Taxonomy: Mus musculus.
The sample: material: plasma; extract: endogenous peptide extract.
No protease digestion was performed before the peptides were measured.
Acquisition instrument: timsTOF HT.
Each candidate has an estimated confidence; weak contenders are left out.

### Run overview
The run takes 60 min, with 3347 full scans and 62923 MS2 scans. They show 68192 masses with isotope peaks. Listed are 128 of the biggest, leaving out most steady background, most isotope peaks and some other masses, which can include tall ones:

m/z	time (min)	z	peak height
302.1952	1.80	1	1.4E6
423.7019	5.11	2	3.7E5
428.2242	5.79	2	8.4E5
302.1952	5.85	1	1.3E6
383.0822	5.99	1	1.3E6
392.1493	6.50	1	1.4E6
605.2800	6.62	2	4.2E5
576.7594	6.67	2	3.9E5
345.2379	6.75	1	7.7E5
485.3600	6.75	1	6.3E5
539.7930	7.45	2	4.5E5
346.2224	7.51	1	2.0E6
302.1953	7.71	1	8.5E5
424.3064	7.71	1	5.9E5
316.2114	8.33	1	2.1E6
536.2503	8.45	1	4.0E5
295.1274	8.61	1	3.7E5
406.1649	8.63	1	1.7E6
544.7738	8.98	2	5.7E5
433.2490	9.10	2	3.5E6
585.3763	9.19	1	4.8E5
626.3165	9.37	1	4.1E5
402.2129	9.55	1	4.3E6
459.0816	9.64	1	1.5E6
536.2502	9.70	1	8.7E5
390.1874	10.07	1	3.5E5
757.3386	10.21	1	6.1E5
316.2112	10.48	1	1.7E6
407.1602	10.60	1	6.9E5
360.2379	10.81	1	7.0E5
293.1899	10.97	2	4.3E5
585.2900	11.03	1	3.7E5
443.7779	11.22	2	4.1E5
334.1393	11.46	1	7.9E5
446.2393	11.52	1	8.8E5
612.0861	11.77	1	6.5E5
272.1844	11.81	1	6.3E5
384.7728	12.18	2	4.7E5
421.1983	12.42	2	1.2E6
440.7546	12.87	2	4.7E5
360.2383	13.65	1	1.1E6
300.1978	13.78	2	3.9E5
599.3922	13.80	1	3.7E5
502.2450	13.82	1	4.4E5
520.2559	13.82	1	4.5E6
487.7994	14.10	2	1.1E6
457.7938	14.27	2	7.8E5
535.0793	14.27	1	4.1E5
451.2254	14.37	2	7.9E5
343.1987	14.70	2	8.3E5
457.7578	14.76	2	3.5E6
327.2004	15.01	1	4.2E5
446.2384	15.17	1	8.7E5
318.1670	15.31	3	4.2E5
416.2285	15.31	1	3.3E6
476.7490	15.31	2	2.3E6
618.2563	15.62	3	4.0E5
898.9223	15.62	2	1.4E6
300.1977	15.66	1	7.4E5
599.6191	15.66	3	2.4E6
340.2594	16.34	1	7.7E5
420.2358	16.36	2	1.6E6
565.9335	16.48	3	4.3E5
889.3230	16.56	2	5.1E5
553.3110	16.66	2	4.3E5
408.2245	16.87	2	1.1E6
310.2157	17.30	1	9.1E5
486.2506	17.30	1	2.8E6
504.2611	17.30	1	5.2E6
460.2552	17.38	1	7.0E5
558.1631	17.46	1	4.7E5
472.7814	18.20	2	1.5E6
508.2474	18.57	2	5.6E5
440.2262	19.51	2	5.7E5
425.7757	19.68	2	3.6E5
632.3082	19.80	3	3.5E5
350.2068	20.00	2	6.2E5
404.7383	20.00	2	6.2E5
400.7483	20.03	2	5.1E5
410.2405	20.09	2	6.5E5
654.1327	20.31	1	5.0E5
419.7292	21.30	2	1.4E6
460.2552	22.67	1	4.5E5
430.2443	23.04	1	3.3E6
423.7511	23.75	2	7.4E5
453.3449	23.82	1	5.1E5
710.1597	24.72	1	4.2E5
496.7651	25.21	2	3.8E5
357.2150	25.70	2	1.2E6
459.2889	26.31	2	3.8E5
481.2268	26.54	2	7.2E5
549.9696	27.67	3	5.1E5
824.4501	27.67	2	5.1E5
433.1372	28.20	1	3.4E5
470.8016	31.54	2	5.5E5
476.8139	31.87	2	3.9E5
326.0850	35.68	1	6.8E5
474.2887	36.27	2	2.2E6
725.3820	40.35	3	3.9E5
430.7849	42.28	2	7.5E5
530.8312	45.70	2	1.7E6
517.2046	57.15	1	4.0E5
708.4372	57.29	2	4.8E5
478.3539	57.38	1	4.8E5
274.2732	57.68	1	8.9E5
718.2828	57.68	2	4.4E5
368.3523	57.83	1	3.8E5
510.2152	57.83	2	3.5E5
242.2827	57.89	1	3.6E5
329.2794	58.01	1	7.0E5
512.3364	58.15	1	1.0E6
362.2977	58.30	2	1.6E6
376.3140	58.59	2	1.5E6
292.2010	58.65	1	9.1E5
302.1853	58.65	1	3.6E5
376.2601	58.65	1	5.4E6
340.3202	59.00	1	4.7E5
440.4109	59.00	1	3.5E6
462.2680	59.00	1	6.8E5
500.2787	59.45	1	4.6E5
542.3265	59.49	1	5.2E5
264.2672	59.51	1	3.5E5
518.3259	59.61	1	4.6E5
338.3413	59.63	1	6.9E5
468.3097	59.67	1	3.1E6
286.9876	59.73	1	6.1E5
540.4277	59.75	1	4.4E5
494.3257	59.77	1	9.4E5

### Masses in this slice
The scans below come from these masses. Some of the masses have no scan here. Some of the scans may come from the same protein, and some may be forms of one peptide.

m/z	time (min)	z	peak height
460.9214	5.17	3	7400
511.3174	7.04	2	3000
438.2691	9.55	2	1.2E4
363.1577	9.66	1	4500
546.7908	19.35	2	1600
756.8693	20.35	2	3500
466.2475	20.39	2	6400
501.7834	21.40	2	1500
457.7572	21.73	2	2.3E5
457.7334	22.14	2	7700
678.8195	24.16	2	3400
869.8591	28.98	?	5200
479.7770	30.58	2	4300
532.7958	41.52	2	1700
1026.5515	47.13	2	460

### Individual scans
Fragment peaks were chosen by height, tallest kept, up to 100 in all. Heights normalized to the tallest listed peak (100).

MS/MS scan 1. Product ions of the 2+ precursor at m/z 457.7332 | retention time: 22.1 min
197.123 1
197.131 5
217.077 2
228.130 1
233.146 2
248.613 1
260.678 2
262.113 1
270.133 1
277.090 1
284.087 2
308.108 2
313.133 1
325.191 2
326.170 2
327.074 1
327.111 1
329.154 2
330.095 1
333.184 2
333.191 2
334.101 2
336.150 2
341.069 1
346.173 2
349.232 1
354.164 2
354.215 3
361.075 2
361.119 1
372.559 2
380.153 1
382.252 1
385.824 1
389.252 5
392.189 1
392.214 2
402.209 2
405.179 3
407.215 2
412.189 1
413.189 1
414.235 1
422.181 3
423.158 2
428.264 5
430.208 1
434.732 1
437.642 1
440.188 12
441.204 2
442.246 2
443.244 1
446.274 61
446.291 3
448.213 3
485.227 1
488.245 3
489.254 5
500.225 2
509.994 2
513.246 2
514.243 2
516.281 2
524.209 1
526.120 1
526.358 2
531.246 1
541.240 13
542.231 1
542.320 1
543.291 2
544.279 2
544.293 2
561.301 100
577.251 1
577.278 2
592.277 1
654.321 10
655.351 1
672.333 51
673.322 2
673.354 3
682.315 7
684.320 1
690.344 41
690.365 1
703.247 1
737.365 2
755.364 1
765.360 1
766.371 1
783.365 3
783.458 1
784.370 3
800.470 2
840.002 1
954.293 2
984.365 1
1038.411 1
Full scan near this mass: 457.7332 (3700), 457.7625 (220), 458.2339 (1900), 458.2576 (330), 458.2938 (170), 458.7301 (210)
Peak identities: 389.25 y3, 446.27 y4, 561.30 y5, 690.34 y6, 354.16 b3, 682.32 b6, 783.37 b7, 392.19 b7²⁺, 428.26 y4-H2O, 543.29 y5-H2O, 544.28 y5-NH3, 672.33 y6-H2O, 673.32 y6-NH3, 765.36 b7-H2O, 197.13 a2, 326.17 a3, 654.32 a6, 430.21 internal-DGRT
Best hit: (pyro)-QLEDGRTL (confidence 0.99)
From: Ubiquitin-ribosomal protein eL40 fusion protein (Uba52, P62984) (or a close relative)

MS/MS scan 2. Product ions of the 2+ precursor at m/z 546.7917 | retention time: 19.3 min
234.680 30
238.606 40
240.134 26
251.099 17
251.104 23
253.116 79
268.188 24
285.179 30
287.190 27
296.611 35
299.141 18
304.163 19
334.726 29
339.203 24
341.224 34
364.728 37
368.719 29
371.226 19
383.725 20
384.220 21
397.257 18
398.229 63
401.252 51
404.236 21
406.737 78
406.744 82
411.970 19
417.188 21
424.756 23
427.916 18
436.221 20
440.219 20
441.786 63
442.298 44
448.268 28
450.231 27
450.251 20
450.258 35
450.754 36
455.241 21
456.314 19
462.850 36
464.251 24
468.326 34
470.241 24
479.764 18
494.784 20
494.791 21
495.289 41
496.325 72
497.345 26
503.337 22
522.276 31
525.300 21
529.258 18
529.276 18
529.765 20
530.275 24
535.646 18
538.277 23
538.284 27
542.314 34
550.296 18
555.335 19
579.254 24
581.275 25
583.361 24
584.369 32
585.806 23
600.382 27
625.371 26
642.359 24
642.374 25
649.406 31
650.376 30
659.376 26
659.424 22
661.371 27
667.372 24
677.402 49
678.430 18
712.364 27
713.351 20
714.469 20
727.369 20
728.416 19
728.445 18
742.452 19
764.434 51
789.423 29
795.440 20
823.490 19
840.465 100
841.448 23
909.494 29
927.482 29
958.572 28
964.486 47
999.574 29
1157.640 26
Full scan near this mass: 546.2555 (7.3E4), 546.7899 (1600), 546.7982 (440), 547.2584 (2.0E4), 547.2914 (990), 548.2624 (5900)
Peak identities: 253.12 y2, 579.25 y4, 964.49 y8, 401.25 b4, 677.40 b6, 339.20 b6²⁺, 840.47 b7, 927.48 b8, 464.25 b8²⁺, 384.22 b4-NH3, 496.33 b5-H2O, 659.38 b6-H2O, 909.49 b8-H2O, 455.24 b8-H2O²⁺, 649.41 a6, 538.28 parent-NH3²⁺, 440.22 internal-LYY
Best hit: KGSKLYYSF (confidence 0.99)
From: DNA polymerase subunit gamma-2 (Polg2, Q9QZM2)

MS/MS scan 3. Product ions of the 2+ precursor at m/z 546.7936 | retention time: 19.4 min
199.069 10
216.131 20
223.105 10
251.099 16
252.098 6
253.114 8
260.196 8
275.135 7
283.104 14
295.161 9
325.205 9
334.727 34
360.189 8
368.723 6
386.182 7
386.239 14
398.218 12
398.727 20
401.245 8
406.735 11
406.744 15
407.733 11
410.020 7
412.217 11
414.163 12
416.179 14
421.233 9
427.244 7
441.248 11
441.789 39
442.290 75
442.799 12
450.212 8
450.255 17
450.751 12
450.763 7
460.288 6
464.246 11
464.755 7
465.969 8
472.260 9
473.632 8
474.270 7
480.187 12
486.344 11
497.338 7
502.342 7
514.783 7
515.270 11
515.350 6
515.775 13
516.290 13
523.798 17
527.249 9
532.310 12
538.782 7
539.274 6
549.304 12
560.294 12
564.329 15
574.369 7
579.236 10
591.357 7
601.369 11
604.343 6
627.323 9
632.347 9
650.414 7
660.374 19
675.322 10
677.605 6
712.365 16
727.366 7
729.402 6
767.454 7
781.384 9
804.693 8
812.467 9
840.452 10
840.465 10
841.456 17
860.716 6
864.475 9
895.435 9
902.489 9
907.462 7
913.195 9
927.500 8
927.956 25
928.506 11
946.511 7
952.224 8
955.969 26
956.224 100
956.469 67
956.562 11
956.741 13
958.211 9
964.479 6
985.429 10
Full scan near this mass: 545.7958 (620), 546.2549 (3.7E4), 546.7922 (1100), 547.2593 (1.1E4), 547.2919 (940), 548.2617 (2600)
Same precursor as scan 2 and at about the same time. Recurring here: that scan's b4, b7, b8, b8²⁺, y2 and y8.
Peak identities: 253.11 y2, 416.18 y3, 579.24 y4, 907.46 y7, 964.48 y8, 401.25 b4, 840.47 b7, 927.50 b8, 464.25 b8²⁺, 660.37 b6-NH3, 412.22 b7-NH3²⁺, 812.47 a7
Best hit: KGSKLYYSF (confidence 0.90)
From: DNA polymerase subunit gamma-2 (Polg2, Q9QZM2)

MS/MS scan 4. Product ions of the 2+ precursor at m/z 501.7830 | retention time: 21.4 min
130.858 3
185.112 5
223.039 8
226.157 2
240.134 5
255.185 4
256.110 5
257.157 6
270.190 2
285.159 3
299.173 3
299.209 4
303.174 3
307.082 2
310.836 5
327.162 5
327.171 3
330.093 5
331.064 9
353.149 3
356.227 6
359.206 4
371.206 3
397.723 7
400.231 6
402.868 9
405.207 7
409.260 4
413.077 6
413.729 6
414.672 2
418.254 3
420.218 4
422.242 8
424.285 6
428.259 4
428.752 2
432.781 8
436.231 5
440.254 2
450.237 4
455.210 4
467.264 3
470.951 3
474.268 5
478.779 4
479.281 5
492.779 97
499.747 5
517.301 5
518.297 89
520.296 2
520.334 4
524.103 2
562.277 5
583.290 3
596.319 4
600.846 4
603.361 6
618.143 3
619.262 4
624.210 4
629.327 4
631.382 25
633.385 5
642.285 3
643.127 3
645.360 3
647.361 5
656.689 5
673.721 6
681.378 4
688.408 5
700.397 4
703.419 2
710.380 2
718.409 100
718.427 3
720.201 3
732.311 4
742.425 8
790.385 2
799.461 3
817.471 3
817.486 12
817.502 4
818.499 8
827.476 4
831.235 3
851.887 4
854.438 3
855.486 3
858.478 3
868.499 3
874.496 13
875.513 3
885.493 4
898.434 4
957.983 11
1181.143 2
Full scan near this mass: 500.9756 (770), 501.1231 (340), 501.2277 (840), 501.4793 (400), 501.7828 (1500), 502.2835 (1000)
Peak identities: 518.30 y4, 631.38 y5, 718.41 y6, 817.47 y7, 874.50 y8, 285.16 b3, 742.43 b7, 436.23 b8²⁺, 700.40 y6-H2O, 799.46 y7-H2O, 400.23 y7-H2O²⁺, 428.75 y8-H2O²⁺, 467.26 b5-H2O, 854.44 b8-NH3, 257.16 a3, 492.78 parent-H2O²⁺
Best hit: QGVSITREL (confidence 0.99)
From: Interleukin-1 receptor-associated kinase-like 2 (Irak2, Q8CFA1)

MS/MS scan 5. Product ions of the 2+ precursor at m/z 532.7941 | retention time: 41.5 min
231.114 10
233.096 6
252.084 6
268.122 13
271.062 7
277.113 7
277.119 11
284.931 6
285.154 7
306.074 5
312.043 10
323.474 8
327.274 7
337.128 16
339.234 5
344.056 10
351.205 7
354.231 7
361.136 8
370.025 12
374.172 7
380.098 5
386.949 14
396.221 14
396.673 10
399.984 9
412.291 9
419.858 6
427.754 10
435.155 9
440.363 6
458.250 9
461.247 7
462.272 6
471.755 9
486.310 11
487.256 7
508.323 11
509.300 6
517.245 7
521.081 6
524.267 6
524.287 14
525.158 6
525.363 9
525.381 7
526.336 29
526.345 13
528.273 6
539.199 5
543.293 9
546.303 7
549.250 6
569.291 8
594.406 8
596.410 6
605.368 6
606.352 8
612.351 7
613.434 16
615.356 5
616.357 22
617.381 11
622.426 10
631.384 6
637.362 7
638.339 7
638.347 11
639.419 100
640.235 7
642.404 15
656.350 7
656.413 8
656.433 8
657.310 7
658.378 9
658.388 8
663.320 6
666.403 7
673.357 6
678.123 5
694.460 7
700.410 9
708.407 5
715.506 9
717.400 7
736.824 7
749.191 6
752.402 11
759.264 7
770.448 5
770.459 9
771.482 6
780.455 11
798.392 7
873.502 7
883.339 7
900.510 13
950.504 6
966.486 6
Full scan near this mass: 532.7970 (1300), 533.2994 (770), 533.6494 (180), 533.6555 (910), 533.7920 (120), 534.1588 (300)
Peak identities: 285.15 b3, 526.34 b5, 639.42 b6, 770.46 b7, 277.12 y2-H2O, 396.22 b4-NH3, 508.32 b5-H2O, 509.30 b5-NH3, 524.29 parent-NH3²⁺, 374.17 internal-IME, 412.29 internal-GIKL, 486.31 internal-KLIM, 487.26 internal-LIME
Best hit: NGIKLIMEF (confidence 0.90)
From: Tyrosine-protein kinase JAK1 (Jak1, P52332)

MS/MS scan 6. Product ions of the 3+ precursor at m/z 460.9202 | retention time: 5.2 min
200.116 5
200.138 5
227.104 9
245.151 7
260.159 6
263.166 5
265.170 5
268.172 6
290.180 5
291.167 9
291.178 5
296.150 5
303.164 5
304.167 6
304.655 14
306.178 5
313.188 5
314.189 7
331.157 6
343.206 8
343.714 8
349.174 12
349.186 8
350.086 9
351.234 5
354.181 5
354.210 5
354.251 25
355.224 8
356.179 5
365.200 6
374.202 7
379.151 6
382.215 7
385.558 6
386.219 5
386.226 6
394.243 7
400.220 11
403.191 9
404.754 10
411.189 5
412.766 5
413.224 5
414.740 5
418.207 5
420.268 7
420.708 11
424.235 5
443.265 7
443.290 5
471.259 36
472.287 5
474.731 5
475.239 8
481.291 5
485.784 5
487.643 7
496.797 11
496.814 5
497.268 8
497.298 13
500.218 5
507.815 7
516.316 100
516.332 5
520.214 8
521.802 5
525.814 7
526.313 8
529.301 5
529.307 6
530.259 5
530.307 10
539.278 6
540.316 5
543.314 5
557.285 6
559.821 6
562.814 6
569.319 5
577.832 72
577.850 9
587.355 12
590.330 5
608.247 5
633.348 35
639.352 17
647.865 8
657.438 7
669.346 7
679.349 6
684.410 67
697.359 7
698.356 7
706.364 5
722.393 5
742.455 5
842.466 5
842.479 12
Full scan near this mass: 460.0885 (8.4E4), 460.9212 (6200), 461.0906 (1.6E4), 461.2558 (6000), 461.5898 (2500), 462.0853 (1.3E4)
Peak identities: 291.17 y3, 516.32 y5, 587.36 y6, 684.41 y7, 842.48 y9, 485.78 y10²⁺, 529.30 y11²⁺, 577.83 y12²⁺, 385.56 y12³⁺, 227.10 b2, 411.19 b4, 539.28 b5, 697.36 b7, 349.17 b7²⁺, 413.22 y9-NH3²⁺, 569.32 y12-NH3²⁺, 633.35 y13-H2O²⁺, 304.66 b6-H2O²⁺, 679.35 b7-H2O, 313.19 internal-PSK, 354.25 internal-PKK, 374.20 internal-SKSA, 400.22 internal-PSKS, 471.26 internal-PSKSA
Best hit: PEPSKSAPAPKKGS (confidence 0.99)
From: Histone H2B type 1-B (H2bc3, Q64475)

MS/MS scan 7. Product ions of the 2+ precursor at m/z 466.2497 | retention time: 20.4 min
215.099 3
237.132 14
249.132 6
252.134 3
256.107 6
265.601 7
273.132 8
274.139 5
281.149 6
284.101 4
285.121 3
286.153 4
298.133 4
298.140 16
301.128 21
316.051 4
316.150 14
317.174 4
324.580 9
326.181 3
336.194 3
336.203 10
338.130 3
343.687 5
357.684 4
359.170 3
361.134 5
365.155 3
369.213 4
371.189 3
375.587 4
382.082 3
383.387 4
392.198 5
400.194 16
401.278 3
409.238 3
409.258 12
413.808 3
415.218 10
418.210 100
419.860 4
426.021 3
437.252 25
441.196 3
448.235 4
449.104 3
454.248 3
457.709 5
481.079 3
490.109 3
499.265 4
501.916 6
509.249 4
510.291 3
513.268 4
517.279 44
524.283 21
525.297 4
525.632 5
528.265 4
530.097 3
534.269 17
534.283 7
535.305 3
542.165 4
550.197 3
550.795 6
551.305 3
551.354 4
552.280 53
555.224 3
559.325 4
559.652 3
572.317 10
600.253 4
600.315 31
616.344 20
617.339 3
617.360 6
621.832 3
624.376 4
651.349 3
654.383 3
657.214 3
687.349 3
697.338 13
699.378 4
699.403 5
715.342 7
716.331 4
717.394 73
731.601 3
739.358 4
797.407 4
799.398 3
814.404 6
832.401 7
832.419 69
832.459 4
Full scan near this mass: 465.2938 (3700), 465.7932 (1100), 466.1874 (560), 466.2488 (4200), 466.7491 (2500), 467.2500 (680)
Peak identities: 281.15 y2, 418.21 y3, 517.28 y4, 616.34 y5, 717.39 y6, 832.42 y7, 215.10 b2, 316.15 b3, 415.22 b4, 651.35 b6, 326.18 b6²⁺, 814.40 b7, 499.27 y4-H2O, 699.38 y6-H2O, 298.14 b3-H2O, 317.17 b6-H2O²⁺, 237.13 internal-VH, 273.13 internal-HY-CO, 301.13 internal-HY, 336.20 internal-VVH, 437.25 internal-TVVH
Best hit: VDTVVHYV (confidence 0.99)
From: Perilipin-1 (Plin1, Q8CGN5)

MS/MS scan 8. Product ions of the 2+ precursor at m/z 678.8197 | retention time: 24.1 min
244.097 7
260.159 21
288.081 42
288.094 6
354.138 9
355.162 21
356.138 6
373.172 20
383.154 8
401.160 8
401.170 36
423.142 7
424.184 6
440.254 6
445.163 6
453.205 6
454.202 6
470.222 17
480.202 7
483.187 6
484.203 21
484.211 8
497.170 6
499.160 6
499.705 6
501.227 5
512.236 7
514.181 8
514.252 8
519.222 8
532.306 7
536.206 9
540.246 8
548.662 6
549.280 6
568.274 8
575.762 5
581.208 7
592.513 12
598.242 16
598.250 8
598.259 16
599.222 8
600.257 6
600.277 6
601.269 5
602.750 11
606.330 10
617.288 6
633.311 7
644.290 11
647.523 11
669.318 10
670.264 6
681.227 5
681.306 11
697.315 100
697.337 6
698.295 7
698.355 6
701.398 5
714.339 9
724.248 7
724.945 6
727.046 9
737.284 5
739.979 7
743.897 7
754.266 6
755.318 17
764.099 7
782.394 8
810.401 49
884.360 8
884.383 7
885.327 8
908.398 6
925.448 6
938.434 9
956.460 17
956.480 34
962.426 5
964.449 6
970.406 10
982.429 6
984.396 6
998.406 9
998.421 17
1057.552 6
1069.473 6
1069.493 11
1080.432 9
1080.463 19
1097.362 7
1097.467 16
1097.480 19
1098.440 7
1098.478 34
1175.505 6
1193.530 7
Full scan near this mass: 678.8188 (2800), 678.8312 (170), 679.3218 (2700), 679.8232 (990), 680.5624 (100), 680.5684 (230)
Peak identities: 260.16 y2, 956.46 y8, 288.08 b3, 401.17 b4, 755.32 b7, 884.36 b8, 998.41 b9, 1097.48 b10, 383.15 b4-H2O, 480.20 b5-H2O, 1080.46 b10-NH3, 1193.53 b11-NH3, 373.17 a4, 970.41 a9, 1069.47 a10
Best hit: DGDLPEQENVLQ (confidence 0.99)
From: Perilipin-1 (Plin1, Q8CGN5)

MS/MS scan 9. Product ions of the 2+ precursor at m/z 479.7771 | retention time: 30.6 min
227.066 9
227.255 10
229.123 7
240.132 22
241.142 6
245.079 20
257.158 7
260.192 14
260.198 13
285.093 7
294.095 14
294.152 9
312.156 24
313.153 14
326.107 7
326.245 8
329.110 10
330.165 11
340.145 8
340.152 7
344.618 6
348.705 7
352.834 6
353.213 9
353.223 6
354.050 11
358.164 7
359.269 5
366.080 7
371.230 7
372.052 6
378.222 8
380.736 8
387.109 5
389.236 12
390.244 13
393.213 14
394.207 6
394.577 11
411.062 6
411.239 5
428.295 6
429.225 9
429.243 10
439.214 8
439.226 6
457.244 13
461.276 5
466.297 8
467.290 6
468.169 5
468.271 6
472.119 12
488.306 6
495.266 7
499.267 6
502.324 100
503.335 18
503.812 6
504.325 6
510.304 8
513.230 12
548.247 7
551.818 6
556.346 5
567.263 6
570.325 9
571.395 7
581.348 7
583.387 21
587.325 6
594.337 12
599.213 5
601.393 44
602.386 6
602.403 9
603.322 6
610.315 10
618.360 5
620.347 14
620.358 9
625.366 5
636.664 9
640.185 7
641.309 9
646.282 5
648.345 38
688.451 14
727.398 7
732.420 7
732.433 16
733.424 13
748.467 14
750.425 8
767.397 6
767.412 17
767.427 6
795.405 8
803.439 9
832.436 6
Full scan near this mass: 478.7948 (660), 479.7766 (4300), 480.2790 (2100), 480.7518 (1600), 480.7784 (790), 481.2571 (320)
Peak identities: 260.20 y2, 389.24 y3, 502.32 y4, 601.39 y5, 245.08 b2, 358.16 b3, 570.33 b5, 371.23 y3-H2O, 583.39 y5-H2O, 227.07 b2-H2O, 340.15 b3-H2O, 439.21 b4-H2O, 330.17 a3, 326.25 internal-LVL
Best hit: EDLVLEKL (confidence 0.99)
From: Protein Daple (Ccdc88c, Q6VGS5)

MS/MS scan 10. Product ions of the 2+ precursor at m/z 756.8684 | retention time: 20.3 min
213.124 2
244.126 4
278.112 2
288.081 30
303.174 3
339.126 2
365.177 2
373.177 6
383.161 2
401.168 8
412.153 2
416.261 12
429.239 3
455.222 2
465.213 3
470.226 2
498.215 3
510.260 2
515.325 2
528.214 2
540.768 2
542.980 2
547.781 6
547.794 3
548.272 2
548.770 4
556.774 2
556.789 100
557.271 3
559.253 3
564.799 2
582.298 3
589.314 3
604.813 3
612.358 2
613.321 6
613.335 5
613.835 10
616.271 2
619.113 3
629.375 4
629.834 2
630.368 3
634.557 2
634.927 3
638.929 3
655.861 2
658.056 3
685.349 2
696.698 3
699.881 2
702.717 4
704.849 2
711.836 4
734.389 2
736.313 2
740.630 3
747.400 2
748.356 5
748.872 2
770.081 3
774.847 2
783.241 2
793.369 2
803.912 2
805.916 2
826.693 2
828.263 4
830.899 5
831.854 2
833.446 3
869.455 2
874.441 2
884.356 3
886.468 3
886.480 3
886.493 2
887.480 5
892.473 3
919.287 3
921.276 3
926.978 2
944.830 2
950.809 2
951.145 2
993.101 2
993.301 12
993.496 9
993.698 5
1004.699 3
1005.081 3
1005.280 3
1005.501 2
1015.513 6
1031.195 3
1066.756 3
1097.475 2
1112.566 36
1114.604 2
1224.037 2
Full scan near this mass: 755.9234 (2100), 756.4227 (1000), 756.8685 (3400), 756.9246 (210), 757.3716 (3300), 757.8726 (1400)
Against scan 8, this peptide measures about 156.10 Da heavier. Shared peaks include scan 8's b3, b4, b8 and b10. Shifted by that mass: that scan's y2 to 416.26 (y3 here), y8 to 1112.57 (y9 here).
Peak identities: 303.17 y2, 416.26 y3, 515.33 y4, 629.38 y5, 886.48 y7, 1015.51 y8, 1112.57 y9, 556.79 y9²⁺, 613.34 y10²⁺, 288.08 b3, 401.17 b4, 498.22 b5, 884.36 b8, 1097.48 b10, 612.36 y5-NH3, 869.46 y7-NH3, 547.78 y9-H2O²⁺, 548.27 y9-NH3²⁺, 604.81 y10-NH3²⁺, 383.16 b4-H2O, 470.23 a5, 748.36 parent-NH3²⁺
Best hit: DGDLPEQENVLQR (confidence 0.99)
From: Perilipin-1 (Plin1, Q8CGN5)

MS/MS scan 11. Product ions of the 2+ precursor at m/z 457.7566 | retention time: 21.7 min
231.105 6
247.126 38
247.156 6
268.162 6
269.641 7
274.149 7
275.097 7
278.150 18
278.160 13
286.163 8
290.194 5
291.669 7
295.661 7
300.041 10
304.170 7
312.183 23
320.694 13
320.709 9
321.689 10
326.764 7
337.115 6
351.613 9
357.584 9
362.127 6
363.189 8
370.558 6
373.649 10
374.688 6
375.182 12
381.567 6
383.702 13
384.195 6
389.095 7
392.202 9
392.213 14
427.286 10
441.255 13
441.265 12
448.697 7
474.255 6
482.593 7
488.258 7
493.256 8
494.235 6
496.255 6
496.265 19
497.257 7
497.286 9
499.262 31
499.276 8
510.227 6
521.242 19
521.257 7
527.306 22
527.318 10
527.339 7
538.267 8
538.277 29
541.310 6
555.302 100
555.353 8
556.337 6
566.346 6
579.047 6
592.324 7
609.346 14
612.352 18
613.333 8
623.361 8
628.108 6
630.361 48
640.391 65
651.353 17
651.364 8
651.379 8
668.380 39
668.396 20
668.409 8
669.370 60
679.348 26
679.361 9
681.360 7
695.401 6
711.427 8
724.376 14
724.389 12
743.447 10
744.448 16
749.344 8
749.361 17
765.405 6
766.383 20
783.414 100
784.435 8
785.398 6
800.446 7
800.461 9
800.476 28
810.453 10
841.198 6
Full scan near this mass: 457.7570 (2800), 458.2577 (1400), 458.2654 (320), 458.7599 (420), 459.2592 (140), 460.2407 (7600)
Peak identities: 247.13 y2, 474.26 y4, 630.36 y5, 743.45 y6, 800.46 y7, 441.26 b4, 555.30 b5, 278.15 b5²⁺, 668.38 b6, 783.41 b7, 392.21 b7²⁺, 612.35 y5-H2O, 613.33 y5-NH3, 538.28 b5-NH3, 269.64 b5-NH3²⁺, 651.35 b6-NH3, 765.41 b7-H2O, 766.38 b7-NH3, 383.70 b7-NH3²⁺, 527.31 a5, 640.39 a6, 499.26 internal-RNID
Best hit: NGIRNIDL (confidence 0.99)
From: E3 ubiquitin-protein ligase MARCHF6 (Marchf6, Q6ZQ89)

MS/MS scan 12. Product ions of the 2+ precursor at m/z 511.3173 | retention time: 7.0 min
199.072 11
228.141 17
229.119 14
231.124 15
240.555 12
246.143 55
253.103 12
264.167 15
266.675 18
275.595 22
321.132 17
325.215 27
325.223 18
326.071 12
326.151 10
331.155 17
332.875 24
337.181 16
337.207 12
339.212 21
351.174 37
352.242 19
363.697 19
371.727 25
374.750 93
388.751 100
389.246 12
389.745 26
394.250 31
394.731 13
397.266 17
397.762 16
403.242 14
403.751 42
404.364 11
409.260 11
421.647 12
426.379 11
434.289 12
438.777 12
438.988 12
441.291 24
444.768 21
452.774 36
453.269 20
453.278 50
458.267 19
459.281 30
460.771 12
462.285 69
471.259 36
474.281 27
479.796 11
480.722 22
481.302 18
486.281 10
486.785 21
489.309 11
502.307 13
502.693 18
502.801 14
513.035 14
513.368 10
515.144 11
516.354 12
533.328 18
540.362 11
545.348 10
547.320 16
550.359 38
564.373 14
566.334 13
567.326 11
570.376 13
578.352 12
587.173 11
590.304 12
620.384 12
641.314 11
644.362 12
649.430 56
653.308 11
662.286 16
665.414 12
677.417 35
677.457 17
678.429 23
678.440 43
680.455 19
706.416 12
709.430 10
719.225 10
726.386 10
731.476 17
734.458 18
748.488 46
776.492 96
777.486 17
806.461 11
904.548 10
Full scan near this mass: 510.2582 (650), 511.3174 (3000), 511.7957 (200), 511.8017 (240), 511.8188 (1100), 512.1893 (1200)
Peak identities: 246.14 y2, 709.43 y6, 441.29 b4, 578.35 b5, 677.42 b6, 339.21 b6²⁺, 776.49 b7, 388.75 b7²⁺, 904.55 b8, 452.77 b8²⁺, 229.12 y2-NH3, 550.36 a5, 748.49 a7, 502.31 parent-H2O²⁺, 502.80 parent-NH3²⁺
Best hit: RGVKHVVQV (confidence 0.99)
From: Interleukin-6 receptor subunit alpha (Il6ra, P22272)

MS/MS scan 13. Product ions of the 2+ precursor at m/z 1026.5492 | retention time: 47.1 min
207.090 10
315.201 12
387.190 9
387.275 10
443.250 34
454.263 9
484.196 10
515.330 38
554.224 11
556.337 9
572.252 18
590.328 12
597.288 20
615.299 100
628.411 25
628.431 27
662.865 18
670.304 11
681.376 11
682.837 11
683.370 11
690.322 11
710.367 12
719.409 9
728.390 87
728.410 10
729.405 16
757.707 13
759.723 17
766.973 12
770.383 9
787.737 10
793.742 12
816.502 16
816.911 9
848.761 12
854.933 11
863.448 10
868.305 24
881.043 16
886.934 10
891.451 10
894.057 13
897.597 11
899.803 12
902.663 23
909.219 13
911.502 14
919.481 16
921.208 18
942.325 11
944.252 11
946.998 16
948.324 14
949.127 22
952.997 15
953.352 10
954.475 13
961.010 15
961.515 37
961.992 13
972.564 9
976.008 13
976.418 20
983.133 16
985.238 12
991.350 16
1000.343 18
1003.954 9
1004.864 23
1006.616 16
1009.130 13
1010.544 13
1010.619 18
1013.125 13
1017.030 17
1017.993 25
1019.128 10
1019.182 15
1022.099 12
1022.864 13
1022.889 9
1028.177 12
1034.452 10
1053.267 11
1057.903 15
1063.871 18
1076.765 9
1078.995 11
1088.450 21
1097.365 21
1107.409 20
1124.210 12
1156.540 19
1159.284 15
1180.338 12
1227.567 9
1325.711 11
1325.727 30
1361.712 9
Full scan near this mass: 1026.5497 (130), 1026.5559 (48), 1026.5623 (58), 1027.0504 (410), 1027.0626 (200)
Peak identities: 387.28 y3, 515.33 y4, 628.41 y5, 662.87 y11²⁺, 719.41 y12²⁺, 919.48 y16²⁺, 443.25 b4, 615.30 b6, 728.39 b7, 954.48 b9, 961.01 b17²⁺, 597.29 b6-H2O, 710.37 b7-H2O
Best hit: TLLDGDLPEQENVLQRVL (confidence 0.98)
From: Perilipin-1 (Plin1, Q8CGN5)

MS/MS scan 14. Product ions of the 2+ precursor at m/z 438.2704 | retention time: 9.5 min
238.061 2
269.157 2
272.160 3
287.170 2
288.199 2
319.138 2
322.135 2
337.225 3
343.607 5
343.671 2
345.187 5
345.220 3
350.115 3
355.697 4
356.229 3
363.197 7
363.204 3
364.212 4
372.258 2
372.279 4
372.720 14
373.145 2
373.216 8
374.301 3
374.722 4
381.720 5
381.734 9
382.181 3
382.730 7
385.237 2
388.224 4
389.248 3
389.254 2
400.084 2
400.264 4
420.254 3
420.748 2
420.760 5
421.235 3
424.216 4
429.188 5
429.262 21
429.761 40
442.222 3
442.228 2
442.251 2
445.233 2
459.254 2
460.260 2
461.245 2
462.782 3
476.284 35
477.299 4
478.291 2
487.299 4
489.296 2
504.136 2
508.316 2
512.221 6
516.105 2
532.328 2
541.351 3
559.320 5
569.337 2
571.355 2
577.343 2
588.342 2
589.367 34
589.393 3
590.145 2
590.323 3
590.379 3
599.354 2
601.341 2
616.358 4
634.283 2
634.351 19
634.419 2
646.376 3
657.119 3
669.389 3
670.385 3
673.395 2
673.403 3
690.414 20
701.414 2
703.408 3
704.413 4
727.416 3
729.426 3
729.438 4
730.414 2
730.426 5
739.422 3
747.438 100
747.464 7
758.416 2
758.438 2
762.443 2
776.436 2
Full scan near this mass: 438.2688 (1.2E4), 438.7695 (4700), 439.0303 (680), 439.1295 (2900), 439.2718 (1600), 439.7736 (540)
Peak identities: 288.20 y2, 389.25 y3, 476.28 y4, 589.37 y5, 690.41 y6, 747.44 y7, 287.17 b3, 588.34 b6, 372.72 b7²⁺, 459.25 y4-NH3, 571.36 y5-H2O, 673.40 y6-NH3, 729.43 y7-H2O, 730.41 y7-NH3, 269.16 b3-H2O, 727.42 b7-NH3, 364.21 b7-NH3²⁺, 429.26 parent-H2O²⁺, 429.76 parent-NH3²⁺, 272.16 internal-GTI, 345.19 internal-STR
Best hit: KGTISTRL (confidence 0.99)
From: Perilipin-1 (Plin1, Q8CGN5)

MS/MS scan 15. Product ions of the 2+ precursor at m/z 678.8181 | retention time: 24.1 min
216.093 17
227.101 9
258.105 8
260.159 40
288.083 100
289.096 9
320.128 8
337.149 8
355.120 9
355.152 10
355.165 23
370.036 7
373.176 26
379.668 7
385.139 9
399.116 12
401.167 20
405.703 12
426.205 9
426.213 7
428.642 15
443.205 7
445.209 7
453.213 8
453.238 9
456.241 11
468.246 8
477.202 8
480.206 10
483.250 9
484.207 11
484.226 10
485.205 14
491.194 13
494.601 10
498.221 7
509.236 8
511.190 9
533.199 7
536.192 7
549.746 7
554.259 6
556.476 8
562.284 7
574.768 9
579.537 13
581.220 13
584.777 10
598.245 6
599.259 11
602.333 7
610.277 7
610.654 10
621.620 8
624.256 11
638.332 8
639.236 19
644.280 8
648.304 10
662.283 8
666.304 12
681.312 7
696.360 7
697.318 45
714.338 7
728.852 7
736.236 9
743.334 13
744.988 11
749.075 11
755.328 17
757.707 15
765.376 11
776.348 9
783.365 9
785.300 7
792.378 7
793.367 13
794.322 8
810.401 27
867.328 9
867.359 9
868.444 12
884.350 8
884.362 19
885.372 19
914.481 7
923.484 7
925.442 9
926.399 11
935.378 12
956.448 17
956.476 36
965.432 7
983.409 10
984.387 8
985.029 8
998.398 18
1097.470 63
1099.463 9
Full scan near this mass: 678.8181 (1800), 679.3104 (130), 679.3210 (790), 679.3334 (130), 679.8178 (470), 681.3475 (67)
The same precursor as scan 8 and at about the same time. The peaks in common include that scan's b3, b4, b7, b8, b9, b10, y2 and y8.
Peak identities: 260.16 y2, 956.48 y8, 288.08 b3, 401.17 b4, 498.22 b5, 755.33 b7, 884.36 b8, 998.40 b9, 1097.47 b10, 456.24 y4-NH3, 480.21 b5-H2O, 867.33 b8-NH3, 468.25 internal-LPEQ, 484.21 internal-PEQE, 598.25 internal-PEQEN, 697.32 internal-PEQENV, 885.37 b8 M+1
Best hit: DGDLPEQENVLQ (confidence 0.99)
From: Perilipin-1 (Plin1, Q8CGN5)

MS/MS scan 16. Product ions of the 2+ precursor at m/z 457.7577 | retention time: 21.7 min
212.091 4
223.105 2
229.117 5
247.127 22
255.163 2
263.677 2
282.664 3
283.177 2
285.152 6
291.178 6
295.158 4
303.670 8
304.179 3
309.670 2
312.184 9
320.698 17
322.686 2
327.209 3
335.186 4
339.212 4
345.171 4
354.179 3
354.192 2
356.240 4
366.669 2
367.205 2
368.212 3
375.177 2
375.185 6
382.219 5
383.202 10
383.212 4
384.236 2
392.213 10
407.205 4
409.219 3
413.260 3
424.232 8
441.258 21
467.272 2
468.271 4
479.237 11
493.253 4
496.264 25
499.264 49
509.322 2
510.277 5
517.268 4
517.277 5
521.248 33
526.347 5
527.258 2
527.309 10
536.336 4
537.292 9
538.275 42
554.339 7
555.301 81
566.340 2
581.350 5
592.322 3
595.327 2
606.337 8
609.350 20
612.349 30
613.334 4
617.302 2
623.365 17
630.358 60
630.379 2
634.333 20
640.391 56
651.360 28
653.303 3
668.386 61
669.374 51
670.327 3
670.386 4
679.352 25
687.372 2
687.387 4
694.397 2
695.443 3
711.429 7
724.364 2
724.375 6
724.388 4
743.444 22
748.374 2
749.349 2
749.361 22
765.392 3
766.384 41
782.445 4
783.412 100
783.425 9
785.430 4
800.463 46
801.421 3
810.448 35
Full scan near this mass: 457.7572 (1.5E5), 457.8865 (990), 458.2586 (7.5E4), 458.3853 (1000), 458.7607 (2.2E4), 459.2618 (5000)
Same precursor as scan 11 and at about the same time. Shared peaks include scan 11's b5, b6, b7, b7²⁺, y2, y5, y6 and y7.
Peak identities: 247.13 y2, 630.36 y5, 743.44 y6, 800.46 y7, 441.26 b4, 555.30 b5, 668.39 b6, 783.41 b7, 392.21 b7²⁺, 229.12 y2-H2O, 612.35 y5-H2O, 613.33 y5-NH3, 424.23 b4-NH3, 537.29 b5-H2O, 538.28 b5-NH3, 651.36 b6-NH3, 766.38 b7-NH3, 383.20 b7-H2O²⁺, 413.26 a4, 527.31 a5, 640.39 a6, 384.24 internal-IRN, 499.26 internal-RNID
Best hit: NGIRNIDL (confidence 0.99)
From: E3 ubiquitin-protein ligase MARCHF6 (Marchf6, Q6ZQ89)

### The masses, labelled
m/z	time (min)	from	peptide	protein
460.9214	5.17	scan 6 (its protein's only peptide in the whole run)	PEPSKSAPAPKKGS	H2bc3 (rests on one peptide)
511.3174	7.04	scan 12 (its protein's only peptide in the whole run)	RGVKHVVQV	Il6ra (rests on one peptide)
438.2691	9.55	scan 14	KGTISTRL	Plin1
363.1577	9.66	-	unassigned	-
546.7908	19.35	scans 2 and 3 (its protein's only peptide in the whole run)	KGSKLYYSF	Polg2 (rests on one peptide)
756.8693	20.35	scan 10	DGDLPEQENVLQR	Plin1
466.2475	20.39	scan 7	VDTVVHYV	Plin1
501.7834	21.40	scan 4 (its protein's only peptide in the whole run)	QGVSITREL	Irak2 (rests on one peptide)
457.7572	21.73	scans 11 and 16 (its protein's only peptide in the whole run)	NGIRNIDL	Marchf6 (rests on one peptide)
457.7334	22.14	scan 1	(pyro)-QLEDGRTL	Uba52 (or a close relative)
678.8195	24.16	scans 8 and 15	DGDLPEQENVLQ	Plin1
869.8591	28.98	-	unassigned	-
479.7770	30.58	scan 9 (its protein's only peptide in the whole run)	EDLVLEKL	Ccdc88c (rests on one peptide)
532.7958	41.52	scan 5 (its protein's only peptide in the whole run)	NGIKLIMEF	Jak1 (rests on one peptide)
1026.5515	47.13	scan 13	TLLDGDLPEQENVLQRVL	Plin1

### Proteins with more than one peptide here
- Scans 7, 8, 10, 13, 14 and 15: 5 peptides of Perilipin-1 (Plin1, Q8CGN5). These scans cover residues 8-25, 117-124 and 397-404 of its 517 residues.